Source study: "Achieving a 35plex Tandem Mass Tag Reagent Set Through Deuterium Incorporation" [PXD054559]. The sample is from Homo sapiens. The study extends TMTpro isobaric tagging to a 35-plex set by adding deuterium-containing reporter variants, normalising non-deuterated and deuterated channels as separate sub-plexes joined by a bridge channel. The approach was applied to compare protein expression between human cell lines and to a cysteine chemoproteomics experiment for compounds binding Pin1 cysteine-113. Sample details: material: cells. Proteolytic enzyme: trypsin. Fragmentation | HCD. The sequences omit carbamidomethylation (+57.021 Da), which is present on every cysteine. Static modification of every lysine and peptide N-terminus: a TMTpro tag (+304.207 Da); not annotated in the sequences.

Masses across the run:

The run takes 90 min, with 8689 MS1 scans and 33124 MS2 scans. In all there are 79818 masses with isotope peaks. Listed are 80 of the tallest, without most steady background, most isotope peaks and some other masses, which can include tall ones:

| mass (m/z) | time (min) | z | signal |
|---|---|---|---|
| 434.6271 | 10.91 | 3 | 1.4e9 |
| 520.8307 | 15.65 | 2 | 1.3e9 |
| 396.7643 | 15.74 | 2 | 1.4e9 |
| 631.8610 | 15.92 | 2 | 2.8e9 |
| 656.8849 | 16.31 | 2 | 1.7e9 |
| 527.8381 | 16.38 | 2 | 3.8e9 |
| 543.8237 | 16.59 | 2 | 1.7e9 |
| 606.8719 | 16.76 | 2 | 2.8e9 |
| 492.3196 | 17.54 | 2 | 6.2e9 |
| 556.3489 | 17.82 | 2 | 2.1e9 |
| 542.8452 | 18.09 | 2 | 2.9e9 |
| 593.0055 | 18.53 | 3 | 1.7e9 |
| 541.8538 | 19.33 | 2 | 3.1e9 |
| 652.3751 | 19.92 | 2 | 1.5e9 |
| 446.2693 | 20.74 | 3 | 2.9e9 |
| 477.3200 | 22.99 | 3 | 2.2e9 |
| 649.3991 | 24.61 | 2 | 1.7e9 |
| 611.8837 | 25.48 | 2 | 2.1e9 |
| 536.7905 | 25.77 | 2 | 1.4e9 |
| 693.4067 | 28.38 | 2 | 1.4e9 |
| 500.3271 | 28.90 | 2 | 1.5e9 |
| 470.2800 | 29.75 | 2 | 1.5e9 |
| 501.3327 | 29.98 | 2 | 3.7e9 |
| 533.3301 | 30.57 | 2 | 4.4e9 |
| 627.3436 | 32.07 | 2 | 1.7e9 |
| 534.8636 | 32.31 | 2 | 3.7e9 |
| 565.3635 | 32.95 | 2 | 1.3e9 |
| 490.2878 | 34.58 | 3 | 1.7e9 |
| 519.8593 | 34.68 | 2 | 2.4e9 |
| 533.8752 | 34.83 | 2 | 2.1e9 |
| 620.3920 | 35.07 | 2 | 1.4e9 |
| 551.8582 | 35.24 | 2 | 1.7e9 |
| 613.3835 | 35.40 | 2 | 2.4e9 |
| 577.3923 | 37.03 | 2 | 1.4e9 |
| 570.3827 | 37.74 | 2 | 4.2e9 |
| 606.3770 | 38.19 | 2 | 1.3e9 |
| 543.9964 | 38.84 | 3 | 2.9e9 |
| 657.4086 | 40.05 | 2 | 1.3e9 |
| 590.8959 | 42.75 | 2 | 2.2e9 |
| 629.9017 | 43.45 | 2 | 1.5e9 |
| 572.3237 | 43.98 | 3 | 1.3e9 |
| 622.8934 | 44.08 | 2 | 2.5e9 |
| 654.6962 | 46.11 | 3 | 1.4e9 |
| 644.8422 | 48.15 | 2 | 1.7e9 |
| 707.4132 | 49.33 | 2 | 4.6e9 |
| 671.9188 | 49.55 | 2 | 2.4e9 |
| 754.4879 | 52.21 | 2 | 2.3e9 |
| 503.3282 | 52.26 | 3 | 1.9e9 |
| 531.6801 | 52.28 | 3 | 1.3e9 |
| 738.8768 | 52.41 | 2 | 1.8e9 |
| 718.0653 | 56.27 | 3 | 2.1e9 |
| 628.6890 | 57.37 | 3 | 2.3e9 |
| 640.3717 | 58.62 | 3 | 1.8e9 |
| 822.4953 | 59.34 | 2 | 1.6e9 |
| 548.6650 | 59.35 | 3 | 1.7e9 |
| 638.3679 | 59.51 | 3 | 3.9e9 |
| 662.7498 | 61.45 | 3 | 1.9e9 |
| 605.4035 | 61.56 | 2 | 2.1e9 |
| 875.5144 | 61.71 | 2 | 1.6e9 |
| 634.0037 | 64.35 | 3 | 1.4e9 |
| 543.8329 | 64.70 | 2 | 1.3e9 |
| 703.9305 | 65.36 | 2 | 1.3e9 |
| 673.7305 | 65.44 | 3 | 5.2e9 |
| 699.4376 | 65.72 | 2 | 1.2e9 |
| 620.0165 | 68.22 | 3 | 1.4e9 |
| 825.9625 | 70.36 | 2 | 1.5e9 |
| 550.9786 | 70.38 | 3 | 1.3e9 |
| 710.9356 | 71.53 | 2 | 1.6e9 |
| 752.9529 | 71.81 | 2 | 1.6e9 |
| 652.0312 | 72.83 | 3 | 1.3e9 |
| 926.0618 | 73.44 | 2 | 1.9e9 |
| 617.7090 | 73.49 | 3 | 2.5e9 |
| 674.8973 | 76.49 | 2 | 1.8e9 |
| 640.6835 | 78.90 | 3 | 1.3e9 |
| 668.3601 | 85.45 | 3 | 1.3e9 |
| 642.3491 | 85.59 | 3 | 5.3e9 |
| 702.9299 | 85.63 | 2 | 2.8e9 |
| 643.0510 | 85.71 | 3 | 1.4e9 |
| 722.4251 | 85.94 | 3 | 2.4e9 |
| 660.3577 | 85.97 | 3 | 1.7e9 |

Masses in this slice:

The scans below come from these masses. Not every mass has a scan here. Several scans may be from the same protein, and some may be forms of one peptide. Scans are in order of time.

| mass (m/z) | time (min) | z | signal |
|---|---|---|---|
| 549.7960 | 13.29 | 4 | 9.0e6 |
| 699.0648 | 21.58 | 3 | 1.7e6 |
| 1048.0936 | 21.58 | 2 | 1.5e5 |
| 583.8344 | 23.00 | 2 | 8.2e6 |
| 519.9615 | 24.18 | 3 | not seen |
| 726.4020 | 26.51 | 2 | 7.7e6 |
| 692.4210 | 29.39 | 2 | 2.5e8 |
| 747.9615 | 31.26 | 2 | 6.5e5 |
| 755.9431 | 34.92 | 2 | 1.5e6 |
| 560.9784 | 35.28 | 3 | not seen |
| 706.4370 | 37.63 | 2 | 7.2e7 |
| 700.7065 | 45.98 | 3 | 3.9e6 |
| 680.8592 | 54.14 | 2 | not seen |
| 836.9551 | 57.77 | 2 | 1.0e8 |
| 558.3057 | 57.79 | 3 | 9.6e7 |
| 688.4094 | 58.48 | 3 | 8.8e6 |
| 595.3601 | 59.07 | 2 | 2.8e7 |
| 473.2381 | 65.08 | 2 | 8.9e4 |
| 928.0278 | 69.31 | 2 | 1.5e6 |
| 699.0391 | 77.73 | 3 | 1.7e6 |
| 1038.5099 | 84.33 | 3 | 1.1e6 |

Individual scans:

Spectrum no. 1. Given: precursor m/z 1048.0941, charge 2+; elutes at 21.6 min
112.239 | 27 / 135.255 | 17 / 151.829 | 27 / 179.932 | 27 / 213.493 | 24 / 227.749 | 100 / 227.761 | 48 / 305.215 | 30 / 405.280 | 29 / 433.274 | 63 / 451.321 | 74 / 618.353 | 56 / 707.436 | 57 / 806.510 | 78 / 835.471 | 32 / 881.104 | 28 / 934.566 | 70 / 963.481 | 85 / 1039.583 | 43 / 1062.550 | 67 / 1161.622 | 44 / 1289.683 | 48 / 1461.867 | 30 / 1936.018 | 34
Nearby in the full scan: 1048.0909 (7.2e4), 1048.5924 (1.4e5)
Assigned peaks: 305.215 cleaved tag, 405.280 a1+, 433.274 b1+, 451.321 y1+, 618.353 b3+, 707.436 y3+, 806.510 y4+, 934.566 y5+, 963.481 b7+, 1039.583 p-NH3++, 1062.550 b8+, 1161.622 b9+, 1289.683 b10+
Call: QGQSNSGVVQVQQK
ID confidence: 0.99

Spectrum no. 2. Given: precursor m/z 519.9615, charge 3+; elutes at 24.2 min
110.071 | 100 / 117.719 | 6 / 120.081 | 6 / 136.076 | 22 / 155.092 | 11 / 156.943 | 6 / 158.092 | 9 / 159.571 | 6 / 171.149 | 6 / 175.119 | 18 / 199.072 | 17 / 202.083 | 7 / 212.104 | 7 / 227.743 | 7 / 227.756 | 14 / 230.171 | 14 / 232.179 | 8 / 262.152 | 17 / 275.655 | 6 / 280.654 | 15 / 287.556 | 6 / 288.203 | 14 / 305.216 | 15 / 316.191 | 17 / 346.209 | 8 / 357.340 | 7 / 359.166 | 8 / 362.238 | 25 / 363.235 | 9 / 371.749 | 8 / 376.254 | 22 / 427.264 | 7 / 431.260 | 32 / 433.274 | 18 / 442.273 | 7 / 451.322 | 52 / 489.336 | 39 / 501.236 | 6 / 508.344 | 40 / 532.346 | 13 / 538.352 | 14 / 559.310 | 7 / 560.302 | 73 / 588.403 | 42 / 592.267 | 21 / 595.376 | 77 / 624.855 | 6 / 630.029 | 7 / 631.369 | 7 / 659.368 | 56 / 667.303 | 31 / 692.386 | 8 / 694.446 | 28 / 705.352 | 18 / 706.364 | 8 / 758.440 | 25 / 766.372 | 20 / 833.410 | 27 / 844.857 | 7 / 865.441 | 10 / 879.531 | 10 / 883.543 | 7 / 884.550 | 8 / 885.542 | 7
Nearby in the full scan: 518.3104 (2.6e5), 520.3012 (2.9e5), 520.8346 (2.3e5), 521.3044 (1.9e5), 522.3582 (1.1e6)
Assigned peaks: 110.071 immonium H, 158.092 y1-NH3+, 175.119 y1+, 262.152 y2+, 305.216 cleaved tag, 363.235 b4++, 376.254 b1+, 427.264 b5++, 489.336 b2+, 588.403 b3+, 592.267 y5+, 692.386 b10++, 705.352 y6+, 833.410 y7+
Call: ALVHQLSNESR
ID confidence: 0.99

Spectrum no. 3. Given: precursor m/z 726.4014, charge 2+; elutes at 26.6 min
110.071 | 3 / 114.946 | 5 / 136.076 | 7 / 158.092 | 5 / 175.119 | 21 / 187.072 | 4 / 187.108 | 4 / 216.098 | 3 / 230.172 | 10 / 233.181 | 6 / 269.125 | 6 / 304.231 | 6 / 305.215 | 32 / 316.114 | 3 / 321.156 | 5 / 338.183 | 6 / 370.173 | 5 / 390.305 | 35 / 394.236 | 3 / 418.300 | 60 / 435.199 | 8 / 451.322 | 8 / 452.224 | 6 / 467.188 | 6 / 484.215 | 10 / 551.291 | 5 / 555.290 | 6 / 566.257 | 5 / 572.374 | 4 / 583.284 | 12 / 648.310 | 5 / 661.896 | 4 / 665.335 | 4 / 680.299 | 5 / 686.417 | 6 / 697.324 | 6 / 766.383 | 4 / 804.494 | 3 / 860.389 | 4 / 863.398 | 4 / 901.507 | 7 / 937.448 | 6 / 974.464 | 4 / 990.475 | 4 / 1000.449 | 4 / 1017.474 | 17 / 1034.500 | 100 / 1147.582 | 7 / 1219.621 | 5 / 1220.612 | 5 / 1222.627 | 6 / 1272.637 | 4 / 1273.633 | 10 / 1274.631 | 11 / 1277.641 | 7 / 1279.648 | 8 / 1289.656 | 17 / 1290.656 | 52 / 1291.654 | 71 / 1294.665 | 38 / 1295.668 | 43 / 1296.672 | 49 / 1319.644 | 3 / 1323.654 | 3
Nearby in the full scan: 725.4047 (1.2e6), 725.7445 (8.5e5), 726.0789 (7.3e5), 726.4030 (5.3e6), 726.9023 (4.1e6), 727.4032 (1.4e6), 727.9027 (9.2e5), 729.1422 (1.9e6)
Assigned peaks: 136.076 immonium Y, 158.092 y1-NH3+, 175.119 y1+, 269.125 PGN internal, 305.215 cleaved tag, 321.156 y2-NH3+, 338.183 y2+, 370.173 PGNT internal, 390.305 a1+, 418.300 b1+, 435.199 y3-NH3+, 452.224 y3+, 484.215 PGNTN internal, 551.291 y4+, 572.374 b3+, 583.284 PGNTNV internal, 648.310 y5-NH3+, 665.335 y5+, 686.417 b4+, 766.383 y6+, 863.398 y7-NH3+, 901.507 b6+, 937.448 y8+, 1017.474 y9-NH3+, 1034.500 y9+
Call: LPGNTNVNYR
ID confidence: 0.99

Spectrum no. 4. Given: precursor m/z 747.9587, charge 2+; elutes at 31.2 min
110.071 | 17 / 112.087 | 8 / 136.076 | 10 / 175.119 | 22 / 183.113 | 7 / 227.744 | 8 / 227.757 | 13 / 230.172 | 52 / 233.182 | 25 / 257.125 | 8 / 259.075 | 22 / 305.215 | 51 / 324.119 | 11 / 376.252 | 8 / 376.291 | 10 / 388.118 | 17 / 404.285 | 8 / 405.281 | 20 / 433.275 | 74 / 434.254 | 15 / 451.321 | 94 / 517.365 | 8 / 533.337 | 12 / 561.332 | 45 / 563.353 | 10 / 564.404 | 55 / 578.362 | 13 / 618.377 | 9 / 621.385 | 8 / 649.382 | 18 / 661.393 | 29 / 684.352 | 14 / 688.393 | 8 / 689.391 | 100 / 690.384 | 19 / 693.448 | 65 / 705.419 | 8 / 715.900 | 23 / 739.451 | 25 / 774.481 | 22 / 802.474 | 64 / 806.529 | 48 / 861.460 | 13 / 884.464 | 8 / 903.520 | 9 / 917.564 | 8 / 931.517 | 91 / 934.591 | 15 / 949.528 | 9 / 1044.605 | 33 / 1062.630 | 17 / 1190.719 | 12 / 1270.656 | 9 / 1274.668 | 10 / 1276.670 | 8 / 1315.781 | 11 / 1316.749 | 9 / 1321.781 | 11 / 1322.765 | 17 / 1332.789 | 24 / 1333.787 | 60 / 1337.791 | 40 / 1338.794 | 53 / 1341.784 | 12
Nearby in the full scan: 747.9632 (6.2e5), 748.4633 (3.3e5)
Assigned peaks: 257.125 QQ internal, 305.215 cleaved tag, 405.281 a1+, 433.275 b1+, 451.321 y1+, 533.337 a2+, 561.332 b2+, 564.404 y2+, 661.393 a3+, 689.391 b3+, 693.448 y3+, 739.451 p-NH3++, 774.481 a4+, 802.474 b4+, 806.529 y4+, 903.520 a5+, 917.564 y5-NH3+, 931.517 b5+, 934.591 y5+, 1044.605 b6+
Call: QQQIEIK
ID confidence: 0.99

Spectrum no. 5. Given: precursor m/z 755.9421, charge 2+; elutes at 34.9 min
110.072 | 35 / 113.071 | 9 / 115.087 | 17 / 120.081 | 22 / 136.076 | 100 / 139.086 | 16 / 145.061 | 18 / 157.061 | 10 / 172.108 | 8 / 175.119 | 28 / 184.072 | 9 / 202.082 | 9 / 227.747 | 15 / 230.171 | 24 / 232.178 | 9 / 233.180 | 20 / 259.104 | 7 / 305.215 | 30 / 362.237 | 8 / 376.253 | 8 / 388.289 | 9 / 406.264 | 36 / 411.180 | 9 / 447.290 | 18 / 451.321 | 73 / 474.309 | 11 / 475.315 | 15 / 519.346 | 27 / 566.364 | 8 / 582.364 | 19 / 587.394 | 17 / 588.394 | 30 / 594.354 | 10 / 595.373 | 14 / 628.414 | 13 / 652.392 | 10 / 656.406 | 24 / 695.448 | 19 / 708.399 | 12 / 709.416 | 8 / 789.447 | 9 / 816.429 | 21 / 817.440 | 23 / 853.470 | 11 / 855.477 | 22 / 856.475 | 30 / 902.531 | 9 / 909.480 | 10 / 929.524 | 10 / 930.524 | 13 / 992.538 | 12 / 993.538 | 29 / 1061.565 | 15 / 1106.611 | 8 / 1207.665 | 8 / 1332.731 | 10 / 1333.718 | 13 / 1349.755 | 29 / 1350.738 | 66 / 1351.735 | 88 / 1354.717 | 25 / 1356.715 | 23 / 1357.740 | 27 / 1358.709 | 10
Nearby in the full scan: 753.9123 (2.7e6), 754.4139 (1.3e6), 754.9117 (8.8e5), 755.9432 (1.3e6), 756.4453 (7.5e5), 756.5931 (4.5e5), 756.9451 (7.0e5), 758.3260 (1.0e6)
Assigned peaks: 110.072 immonium H, 305.215 cleaved tag, 406.264 b1+, 411.180 LHC internal, 451.321 y1+, 519.346 b2+, 582.364 y2+, 628.414 a3+, 656.406 b3+, 695.448 y3+, 816.429 b4+, 855.477 y4+, 929.524 b5+, 992.538 y5+
Call: TLHCLMK
ID confidence: 0.99

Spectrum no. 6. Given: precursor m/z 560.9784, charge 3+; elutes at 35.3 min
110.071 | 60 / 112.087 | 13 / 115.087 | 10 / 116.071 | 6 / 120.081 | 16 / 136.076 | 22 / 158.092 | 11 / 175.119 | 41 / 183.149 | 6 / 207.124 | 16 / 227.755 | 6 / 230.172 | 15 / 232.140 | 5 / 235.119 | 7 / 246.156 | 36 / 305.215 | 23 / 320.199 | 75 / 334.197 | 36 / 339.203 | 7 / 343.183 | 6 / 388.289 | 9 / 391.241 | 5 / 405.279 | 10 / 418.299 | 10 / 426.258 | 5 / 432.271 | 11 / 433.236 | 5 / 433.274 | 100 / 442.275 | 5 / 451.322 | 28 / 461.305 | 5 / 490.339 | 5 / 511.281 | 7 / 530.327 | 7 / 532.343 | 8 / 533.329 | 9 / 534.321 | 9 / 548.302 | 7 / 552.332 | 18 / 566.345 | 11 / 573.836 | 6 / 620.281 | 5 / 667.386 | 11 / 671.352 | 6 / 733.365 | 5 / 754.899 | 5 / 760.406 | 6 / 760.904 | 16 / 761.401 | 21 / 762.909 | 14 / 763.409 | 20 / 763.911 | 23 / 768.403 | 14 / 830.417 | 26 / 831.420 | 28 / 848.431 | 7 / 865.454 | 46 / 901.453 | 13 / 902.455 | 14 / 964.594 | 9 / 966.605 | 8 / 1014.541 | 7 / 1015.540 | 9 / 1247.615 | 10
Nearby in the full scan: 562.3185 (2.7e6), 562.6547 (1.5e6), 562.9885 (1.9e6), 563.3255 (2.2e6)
Assigned peaks: 110.071 immonium H, 112.087 immonium R-NH3, 158.092 y1-NH3+, 175.119 y1+, 246.156 y2+, 305.215 cleaved tag, 334.197 b3++, 339.203 PLQ internal, 405.279 a1+, 426.258 b5++, 433.274 b1+, 530.327 b2+, 620.281 y5+, 667.386 b3+, 733.365 y6+, 830.417 y7+, 831.420 y7+ isotope, 901.453 y8+, 902.455 y8+ isotope, 1014.541 y9+
Call: QPHLAPLQMDAR
ID confidence: 0.99

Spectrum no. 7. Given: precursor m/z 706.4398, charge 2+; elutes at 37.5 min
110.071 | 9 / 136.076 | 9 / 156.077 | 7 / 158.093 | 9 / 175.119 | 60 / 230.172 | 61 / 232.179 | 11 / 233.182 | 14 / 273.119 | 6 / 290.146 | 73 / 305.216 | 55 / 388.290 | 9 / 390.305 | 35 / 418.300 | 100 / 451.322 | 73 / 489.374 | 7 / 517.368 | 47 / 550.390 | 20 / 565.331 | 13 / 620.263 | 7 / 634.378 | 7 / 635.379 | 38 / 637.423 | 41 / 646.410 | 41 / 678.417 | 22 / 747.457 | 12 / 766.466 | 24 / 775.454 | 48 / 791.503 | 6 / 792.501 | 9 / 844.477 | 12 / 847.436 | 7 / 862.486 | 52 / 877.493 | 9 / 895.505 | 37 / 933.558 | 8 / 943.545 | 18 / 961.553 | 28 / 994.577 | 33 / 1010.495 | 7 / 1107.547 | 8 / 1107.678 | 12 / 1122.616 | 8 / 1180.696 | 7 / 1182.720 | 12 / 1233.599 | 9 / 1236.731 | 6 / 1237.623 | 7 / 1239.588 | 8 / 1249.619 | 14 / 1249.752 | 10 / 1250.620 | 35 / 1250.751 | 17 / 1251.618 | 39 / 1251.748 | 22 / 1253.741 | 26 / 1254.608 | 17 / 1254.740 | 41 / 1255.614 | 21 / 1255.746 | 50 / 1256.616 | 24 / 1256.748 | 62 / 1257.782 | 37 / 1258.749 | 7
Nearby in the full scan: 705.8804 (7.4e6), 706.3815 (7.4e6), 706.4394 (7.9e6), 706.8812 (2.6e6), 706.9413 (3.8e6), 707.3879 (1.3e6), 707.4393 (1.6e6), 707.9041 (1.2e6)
Assigned peaks: 305.216 cleaved tag, 390.305 a1+, 418.300 b1+, 451.322 y1+, 489.374 a2+, 517.368 b2+, 550.390 y2+, 637.423 y3+, 646.410 b3+, 747.457 a4+, 766.466 y4+, 775.454 b4+, 844.477 b5-H2O+, 862.486 b5+, 877.493 y5-H2O+, 895.505 y5+, 933.558 a6+, 943.545 b6-H2O+, 961.553 b6+, 994.577 y6+
Call: LVEESVK
ID confidence: 0.99

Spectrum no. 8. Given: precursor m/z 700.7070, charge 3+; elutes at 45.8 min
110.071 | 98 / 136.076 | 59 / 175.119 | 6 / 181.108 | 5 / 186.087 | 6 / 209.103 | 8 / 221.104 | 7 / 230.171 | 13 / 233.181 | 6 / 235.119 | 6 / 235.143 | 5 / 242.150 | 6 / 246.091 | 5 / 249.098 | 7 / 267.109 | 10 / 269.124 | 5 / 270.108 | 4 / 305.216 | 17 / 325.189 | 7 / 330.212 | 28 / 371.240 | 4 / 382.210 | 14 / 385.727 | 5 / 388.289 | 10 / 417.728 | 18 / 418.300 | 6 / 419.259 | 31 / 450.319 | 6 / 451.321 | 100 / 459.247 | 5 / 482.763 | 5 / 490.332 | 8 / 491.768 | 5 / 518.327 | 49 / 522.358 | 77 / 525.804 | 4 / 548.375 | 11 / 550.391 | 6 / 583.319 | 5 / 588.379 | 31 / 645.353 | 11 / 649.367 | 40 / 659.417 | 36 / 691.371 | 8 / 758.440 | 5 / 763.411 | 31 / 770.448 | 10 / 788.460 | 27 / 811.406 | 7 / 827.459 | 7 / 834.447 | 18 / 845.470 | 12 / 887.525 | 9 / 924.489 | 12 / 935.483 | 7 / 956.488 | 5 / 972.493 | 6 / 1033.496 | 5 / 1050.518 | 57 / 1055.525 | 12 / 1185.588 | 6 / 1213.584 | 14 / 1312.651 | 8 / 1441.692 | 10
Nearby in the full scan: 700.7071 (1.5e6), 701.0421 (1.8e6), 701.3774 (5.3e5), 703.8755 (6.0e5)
Assigned peaks: 110.071 immonium H, 136.076 immonium Y, 181.108 HA-CO internal, 186.087 NA internal, 209.103 HA internal, 246.091 MN internal, 249.098 EH-H2O internal, 267.109 EH internal, 305.216 cleaved tag, 330.212 y3++, 385.727 y4-H2O++, 419.259 b1+, 451.321 y1+, 490.332 a2+, 518.327 b2+, 522.358 y2+, 525.804 y6++, 583.319 y7++, 649.367 b3+, 659.417 y3+, 763.411 b4+, 770.448 y4-H2O+, 788.460 y4+, 834.447 b5+, 887.525 y5+, 1033.496 b7-NH3+, 1050.518 b7+, 1185.588 a8+, 1213.584 b8+, 1312.651 b9+, 1441.692 b10+
Call: NVMNATDYVEHAK
ID confidence: 0.99

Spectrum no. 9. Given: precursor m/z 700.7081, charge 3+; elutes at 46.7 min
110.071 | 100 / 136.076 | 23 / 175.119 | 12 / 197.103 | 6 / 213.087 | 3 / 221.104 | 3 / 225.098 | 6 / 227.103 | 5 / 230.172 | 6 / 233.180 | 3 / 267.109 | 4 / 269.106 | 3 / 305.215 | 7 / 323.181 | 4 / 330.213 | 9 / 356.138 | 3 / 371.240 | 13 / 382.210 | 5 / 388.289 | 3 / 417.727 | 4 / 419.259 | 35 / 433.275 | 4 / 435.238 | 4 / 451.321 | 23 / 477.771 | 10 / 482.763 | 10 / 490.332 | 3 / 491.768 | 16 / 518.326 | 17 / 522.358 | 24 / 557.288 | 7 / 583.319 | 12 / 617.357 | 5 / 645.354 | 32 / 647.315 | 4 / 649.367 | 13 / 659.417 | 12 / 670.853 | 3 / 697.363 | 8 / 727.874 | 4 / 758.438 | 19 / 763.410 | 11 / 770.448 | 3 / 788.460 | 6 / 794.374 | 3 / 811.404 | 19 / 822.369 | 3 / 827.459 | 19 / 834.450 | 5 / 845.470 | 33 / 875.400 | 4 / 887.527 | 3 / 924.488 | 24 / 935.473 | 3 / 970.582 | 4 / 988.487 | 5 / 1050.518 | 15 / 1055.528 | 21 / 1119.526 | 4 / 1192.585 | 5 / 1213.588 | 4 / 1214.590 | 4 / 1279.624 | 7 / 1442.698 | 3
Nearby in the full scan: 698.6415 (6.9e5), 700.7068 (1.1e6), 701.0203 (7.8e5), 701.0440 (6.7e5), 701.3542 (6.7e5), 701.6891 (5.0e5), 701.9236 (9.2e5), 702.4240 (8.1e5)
Same precursor as scan 8. The peaks in common include scan 8's b8+, y1+, y2+, y3+, y3++, y4+, y5+ and y7++.
Assigned peaks: 110.071 immonium H, 136.076 immonium Y, 267.109 EH internal, 305.215 cleaved tag, 330.213 y3++, 419.259 b1+, 451.321 y1+, 490.332 a2+, 518.326 b2+, 522.358 y2+, 583.319 y7++, 649.367 b3+, 659.417 y3+, 763.410 b4+, 770.448 y4-H2O+, 788.460 y4+, 834.450 b5+, 887.527 y5+, 1050.518 b7+, 1213.588 b8+, 1214.590 b8+ isotope
Call: NVMNATDYVEHAK
ID confidence: 0.99

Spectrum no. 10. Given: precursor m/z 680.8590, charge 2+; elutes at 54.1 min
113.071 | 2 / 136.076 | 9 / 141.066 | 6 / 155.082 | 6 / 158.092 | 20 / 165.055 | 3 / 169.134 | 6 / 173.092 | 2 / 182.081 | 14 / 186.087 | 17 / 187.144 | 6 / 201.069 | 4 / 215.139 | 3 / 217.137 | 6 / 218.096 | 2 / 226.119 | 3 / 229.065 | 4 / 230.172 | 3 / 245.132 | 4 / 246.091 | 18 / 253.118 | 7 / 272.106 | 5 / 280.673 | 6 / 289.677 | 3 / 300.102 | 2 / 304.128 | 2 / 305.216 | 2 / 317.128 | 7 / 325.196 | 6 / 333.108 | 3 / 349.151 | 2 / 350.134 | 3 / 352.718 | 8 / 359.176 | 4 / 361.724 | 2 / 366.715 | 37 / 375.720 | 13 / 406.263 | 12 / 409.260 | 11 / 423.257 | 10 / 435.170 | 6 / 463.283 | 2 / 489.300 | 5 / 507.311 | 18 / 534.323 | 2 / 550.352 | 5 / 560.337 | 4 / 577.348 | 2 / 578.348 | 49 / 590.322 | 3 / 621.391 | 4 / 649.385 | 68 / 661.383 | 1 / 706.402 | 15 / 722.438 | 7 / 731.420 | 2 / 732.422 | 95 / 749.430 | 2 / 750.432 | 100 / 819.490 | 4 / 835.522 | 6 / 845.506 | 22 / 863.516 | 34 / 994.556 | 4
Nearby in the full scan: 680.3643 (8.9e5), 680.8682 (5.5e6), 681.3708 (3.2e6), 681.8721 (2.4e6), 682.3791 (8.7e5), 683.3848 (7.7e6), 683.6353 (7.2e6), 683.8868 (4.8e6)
Assigned peaks: 136.076 immonium Y, 155.082 TA-H2O internal, 158.092 NA-CO internal, 173.092 TA internal, 182.081 y1+, 186.087 NA internal, 187.144 TL-CO internal, 215.139 TL internal, 217.137 LM-CO internal, 218.096 MN-CO internal, 245.132 LM internal, 246.091 MN internal, 253.118 y2+, 305.216 cleaved tag, 317.128 MNA internal, 349.151 y3-H2O+, 350.134 y3-NH3+, 359.176 LMN internal, 406.263 b1+, 489.300 b2-H2O+, 507.311 b2+, 550.352 a3+, 560.337 b3-H2O+, 578.348 b3+, 621.391 a4+, 649.385 b4+, 722.438 a5+, 732.422 b5-H2O+, 750.432 b5+, 835.522 a6+, 845.506 b6-H2O+, 863.516 b6+, 994.556 b7+
Call: TTAATLMNAY
ID confidence: 0.99

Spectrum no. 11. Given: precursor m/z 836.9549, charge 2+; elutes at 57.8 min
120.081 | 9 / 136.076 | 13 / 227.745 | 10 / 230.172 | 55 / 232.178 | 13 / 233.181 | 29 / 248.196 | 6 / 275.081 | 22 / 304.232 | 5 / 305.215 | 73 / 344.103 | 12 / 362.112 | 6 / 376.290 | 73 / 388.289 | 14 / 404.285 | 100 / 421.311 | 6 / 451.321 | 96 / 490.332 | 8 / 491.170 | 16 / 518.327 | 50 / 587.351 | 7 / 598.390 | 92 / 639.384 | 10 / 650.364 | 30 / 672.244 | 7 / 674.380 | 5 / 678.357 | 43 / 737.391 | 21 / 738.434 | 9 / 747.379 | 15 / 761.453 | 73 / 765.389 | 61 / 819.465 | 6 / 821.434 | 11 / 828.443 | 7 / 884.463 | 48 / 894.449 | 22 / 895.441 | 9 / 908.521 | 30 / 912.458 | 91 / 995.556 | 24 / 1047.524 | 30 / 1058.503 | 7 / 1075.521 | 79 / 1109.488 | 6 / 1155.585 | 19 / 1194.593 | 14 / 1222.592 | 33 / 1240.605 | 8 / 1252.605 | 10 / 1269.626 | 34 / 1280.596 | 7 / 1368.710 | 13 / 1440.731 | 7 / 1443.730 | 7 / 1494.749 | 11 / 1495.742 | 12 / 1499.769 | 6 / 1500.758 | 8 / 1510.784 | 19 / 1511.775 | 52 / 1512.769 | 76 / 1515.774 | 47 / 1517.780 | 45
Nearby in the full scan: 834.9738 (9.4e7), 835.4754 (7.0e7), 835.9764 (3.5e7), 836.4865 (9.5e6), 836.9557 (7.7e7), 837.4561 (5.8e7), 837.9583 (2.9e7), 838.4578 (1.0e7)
Assigned peaks: 120.081 immonium F, 136.076 immonium Y, 275.081 NC internal, 305.215 cleaved tag, 344.103 NCS-H2O internal, 362.112 NCS internal, 376.290 a1+, 404.285 b1+, 451.321 y1+, 490.332 a2+, 518.327 b2+, 598.390 y2+, 650.364 a3+, 678.357 b3+, 737.391 a4+, 747.379 b4-H2O+, 761.453 y3+, 765.389 b4+, 828.443 p-NH3++, 884.463 a5+, 894.449 b5-H2O+, 908.521 y4+, 912.458 b5+, 995.556 y5+, 1047.524 a6+, 1058.503 b6-NH3+, 1075.521 b6+, 1155.585 y6+, 1194.593 a7+, 1222.592 b7+, 1252.605 y7-NH3+, 1269.626 y7+
Call: VNCSFYFK
ID confidence: 0.99

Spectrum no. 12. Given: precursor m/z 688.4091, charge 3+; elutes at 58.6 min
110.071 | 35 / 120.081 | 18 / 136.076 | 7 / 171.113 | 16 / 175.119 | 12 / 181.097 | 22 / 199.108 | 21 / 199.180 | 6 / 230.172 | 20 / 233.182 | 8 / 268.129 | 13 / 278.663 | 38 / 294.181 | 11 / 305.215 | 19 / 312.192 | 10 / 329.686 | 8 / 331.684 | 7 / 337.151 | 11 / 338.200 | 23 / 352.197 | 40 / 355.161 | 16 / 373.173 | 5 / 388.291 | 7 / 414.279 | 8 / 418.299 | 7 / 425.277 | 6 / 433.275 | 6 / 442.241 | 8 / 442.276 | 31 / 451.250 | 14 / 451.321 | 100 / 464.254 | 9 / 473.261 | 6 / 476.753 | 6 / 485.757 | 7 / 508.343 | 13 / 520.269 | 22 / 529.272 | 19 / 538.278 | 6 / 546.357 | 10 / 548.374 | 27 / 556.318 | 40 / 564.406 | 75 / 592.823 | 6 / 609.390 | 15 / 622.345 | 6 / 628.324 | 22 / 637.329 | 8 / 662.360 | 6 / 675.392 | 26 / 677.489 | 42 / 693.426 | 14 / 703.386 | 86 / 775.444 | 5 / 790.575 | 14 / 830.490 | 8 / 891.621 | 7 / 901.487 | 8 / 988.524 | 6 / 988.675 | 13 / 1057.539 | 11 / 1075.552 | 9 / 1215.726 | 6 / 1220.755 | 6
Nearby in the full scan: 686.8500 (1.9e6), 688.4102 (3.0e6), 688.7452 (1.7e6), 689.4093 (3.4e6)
Assigned peaks: 110.071 immonium H, 120.081 immonium F, 171.113 PT-CO internal, 181.097 PT-H2O internal, 199.108 PT internal, 278.663 b2++, 294.181 PTL-H2O internal, 305.215 cleaved tag, 312.192 PTL internal, 352.197 b3++, 373.173 PTSS internal, 414.279 a1+, 425.277 PTLL internal, 442.241 b5-H2O++, 442.276 b1+, 451.250 b5++, 451.321 y1+, 485.757 b6-H2O++, 529.272 b7-H2O++, 538.278 b7++, 556.318 b2+, 564.406 y2+, 628.324 b9-H2O++, 637.329 b9++, 675.392 a3+, 677.489 y3+, 703.386 b3+, 790.575 y4+, 891.621 y5+, 901.487 b5+, 988.524 b6+, 988.675 y6+, 1057.539 b7-H2O+, 1075.552 b7+
Call: HNFPTSSPTLLIK
ID confidence: 0.99

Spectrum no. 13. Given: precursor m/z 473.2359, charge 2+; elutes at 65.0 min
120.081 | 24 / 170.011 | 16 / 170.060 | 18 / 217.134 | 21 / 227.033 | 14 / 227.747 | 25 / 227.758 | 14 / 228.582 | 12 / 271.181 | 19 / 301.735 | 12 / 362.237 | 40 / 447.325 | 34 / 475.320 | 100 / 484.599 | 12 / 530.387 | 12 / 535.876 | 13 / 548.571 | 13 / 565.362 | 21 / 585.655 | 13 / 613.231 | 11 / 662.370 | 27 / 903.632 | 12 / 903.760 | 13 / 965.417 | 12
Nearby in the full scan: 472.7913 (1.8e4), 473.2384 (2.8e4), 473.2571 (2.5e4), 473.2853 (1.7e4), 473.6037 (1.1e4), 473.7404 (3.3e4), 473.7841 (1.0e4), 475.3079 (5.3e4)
Assigned peaks: no ion series assigned
Call: unknown

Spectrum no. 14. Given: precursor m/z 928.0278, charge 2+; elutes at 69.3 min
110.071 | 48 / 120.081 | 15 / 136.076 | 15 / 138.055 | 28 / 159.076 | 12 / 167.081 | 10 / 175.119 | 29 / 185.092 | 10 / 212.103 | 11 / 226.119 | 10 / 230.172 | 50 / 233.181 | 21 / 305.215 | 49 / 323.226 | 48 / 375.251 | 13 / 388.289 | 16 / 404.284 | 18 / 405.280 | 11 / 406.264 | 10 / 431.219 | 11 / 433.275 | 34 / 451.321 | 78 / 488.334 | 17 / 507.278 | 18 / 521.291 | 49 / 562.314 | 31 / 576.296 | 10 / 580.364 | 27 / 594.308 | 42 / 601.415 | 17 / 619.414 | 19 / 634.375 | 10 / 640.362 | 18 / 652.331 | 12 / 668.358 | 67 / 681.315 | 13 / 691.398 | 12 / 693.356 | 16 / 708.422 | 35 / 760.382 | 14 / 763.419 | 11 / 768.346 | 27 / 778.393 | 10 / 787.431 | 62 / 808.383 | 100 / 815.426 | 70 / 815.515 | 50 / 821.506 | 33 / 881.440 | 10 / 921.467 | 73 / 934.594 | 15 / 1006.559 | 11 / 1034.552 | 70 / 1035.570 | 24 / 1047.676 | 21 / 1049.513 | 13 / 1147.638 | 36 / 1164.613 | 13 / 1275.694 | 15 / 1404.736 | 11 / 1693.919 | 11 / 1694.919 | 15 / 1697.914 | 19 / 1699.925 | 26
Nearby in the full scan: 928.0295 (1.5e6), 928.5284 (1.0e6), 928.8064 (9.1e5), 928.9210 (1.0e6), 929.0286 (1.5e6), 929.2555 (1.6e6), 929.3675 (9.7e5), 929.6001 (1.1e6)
Assigned peaks: 305.215 cleaved tag, 405.280 a1+, 433.275 b1+, 451.321 y1+, 562.314 b2+, 580.364 y2+, 691.398 y3-NH3+, 693.356 b3+, 708.422 y3+, 808.383 b4+, 821.506 y4+, 921.467 b5+, 934.594 y5+, 1006.559 a6+, 1034.552 b6+, 1047.676 y6+, 1147.638 b7+, 1275.694 b8+, 1404.736 b9+
Call: QEMDLLLQEK
ID confidence: 0.99

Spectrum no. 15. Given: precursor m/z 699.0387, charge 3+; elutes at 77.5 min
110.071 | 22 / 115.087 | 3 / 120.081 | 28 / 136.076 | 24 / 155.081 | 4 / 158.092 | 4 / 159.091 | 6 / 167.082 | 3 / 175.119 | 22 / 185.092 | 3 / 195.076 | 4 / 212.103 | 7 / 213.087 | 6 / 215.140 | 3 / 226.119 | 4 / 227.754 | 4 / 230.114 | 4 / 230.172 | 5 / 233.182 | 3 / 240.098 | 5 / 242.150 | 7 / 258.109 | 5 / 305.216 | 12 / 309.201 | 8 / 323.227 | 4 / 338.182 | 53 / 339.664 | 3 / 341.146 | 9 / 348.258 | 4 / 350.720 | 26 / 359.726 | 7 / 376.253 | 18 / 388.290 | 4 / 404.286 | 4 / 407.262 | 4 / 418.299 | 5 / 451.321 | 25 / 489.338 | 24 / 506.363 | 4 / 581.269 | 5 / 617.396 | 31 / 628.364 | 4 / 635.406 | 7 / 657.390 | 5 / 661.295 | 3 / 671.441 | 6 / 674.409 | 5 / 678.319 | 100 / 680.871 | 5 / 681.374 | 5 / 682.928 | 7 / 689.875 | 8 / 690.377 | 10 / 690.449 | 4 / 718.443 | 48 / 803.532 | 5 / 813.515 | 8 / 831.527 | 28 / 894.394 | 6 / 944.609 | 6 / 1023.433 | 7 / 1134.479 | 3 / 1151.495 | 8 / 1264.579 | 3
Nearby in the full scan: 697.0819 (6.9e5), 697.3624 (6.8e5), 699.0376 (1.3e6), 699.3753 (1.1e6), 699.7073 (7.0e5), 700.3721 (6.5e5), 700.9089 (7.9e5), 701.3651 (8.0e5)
Assigned peaks: 136.076 immonium Y, 155.081 PG internal, 158.092 y1-NH3+, 175.119 y1+, 185.092 DP-CO internal, 212.103 QT-H2O internal, 213.087 DP internal, 215.140 TL internal, 226.119 PGA internal, 230.114 QT internal, 240.098 QE-H2O internal, 242.150 LQ internal, 258.109 QE internal, 305.216 cleaved tag, 338.182 y2+, 339.664 y6++, 341.146 DPGA internal, 348.258 a1+, 376.253 b1+, 489.338 b2+, 581.269 y5+, 617.396 b3+, 661.295 y6-NH3+, 678.319 y6+, 690.449 a4+, 718.443 b4+, 803.532 a5+, 813.515 b5-H2O+, 831.527 b5+, 894.394 y8+, 944.609 b6+, 1023.433 y9+, 1134.479 y10-NH3+, 1151.495 y10+, 1264.579 y11+
Call: ALQTLIQETDPGADYR
ID confidence: 0.99

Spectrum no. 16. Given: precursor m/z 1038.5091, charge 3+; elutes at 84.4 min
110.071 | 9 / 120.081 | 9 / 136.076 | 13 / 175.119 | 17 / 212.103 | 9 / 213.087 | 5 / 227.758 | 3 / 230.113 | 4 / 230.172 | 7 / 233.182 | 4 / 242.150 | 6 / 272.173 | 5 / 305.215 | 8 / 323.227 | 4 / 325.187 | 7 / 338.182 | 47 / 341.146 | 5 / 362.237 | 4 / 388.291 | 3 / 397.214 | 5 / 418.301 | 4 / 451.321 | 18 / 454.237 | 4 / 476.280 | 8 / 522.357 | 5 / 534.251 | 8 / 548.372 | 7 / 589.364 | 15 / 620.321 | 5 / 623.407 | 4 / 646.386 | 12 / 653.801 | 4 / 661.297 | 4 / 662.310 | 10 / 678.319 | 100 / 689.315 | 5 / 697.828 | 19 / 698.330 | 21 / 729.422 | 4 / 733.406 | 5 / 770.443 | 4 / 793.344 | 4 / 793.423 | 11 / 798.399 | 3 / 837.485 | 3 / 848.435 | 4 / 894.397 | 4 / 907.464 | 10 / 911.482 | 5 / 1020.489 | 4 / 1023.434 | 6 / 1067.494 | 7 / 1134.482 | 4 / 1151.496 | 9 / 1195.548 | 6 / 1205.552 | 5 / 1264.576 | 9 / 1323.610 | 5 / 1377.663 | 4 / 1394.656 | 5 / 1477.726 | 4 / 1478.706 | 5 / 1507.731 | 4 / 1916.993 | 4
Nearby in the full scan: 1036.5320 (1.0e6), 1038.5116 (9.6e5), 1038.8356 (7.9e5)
Against scan 15, this peptide measures about 1018.41 Da heavier. Recurring here: scan 15's y1+, y2+, y6+, y8+, y9+, y10+ and y11+. Shifted by that mass: scan 15's b1+ to 1394.656 (b10+ here), b2+ to 1507.731 (b11+ here).
Assigned peaks: 136.076 immonium Y, 175.119 y1+, 212.103 QT-H2O internal, 213.087 DP internal, 230.113 QT internal, 242.150 LQ internal, 305.215 cleaved tag, 338.182 y2+, 341.146 DPGA internal, 362.237 b1+, 476.280 b2+, 589.364 b3+, 646.386 b4+, 661.297 y6-NH3+, 678.319 y6+, 729.422 b5-CH4SO+, 793.344 y7+, 793.423 b5+, 894.397 y8+, 907.464 b6+, 1023.434 y9+, 1067.494 b7+, 1134.482 y10-NH3+, 1151.496 y10+, 1195.548 b8+, 1264.576 y11+, 1323.610 b9+, 1377.663 y12+, 1394.656 b10+, 1478.706 y13+, 1507.731 b11+
Call: GNLGM(+15.99)NCQQALQTLIQETDPGADYR
ID confidence: 0.99

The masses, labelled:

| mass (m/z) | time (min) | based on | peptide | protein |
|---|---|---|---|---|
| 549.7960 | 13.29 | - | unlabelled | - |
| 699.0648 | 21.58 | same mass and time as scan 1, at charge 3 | QGQSNSGVVQVQQK | BPTF |
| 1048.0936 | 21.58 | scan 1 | QGQSNSGVVQVQQK | BPTF |
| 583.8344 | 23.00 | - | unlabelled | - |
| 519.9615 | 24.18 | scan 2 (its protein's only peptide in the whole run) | ALVHQLSNESR | OSBPL3 (rests on one peptide) |
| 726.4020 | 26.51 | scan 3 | LPGNTNVNYR | BPTF |
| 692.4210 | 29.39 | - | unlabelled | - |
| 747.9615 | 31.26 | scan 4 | QQQIEIK | BPTF |
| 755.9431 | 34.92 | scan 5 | TLHCLMK | GLG1 |
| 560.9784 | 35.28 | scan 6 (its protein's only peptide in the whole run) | QPHLAPLQMDAR | ARID3B (rests on one peptide) |
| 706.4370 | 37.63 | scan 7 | LVEESVK | KIF11 |
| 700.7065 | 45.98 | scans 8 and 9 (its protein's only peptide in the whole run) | NVMNATDYVEHAK | STX2 (rests on one peptide) |
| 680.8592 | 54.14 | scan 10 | TTAATLMNAY | KIF11 |
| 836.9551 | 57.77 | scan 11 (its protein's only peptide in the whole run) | VNCSFYFK | U2AF1 (or a close relative) (rests on one peptide) |
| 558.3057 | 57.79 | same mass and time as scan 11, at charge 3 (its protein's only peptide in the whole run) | VNCSFYFK | U2AF1 (or a close relative) (rests on one peptide) |
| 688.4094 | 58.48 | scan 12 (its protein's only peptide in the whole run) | HNFPTSSPTLLIK | ZRSR2P1 (or a close relative) (rests on one peptide) |
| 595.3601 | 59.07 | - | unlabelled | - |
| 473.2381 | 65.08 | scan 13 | unlabelled | - |
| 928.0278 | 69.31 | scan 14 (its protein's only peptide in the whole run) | QEMDLLLQEK | ZC4H2 (rests on one peptide) |
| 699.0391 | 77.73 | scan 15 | ALQTLIQETDPGADYR | GLG1 |
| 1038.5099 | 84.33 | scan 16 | GNLGM(+15.99)NCQQALQTLIQETDPGADYR | GLG1 |

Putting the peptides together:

- Scans 1, 3 and 4: 3 peptides of Nucleosome-remodeling factor subunit BPTF (BPTF, Q12830). These scans cover residues 1049-1058, 2120-2133 and 2642-2648 of its 3046 residues.
- Scans 5, 15 and 16: 3 peptides of Golgi apparatus protein 1 (GLG1, Q92896). These scans cover residues 461-467 and 474-498 of its 1179 residues.
- Scans 7 and 10: 2 peptides of Kinesin-like protein KIF11 (KIF11, P52732). These scans cover residues 222-231 and 793-799 of its 1056 residues.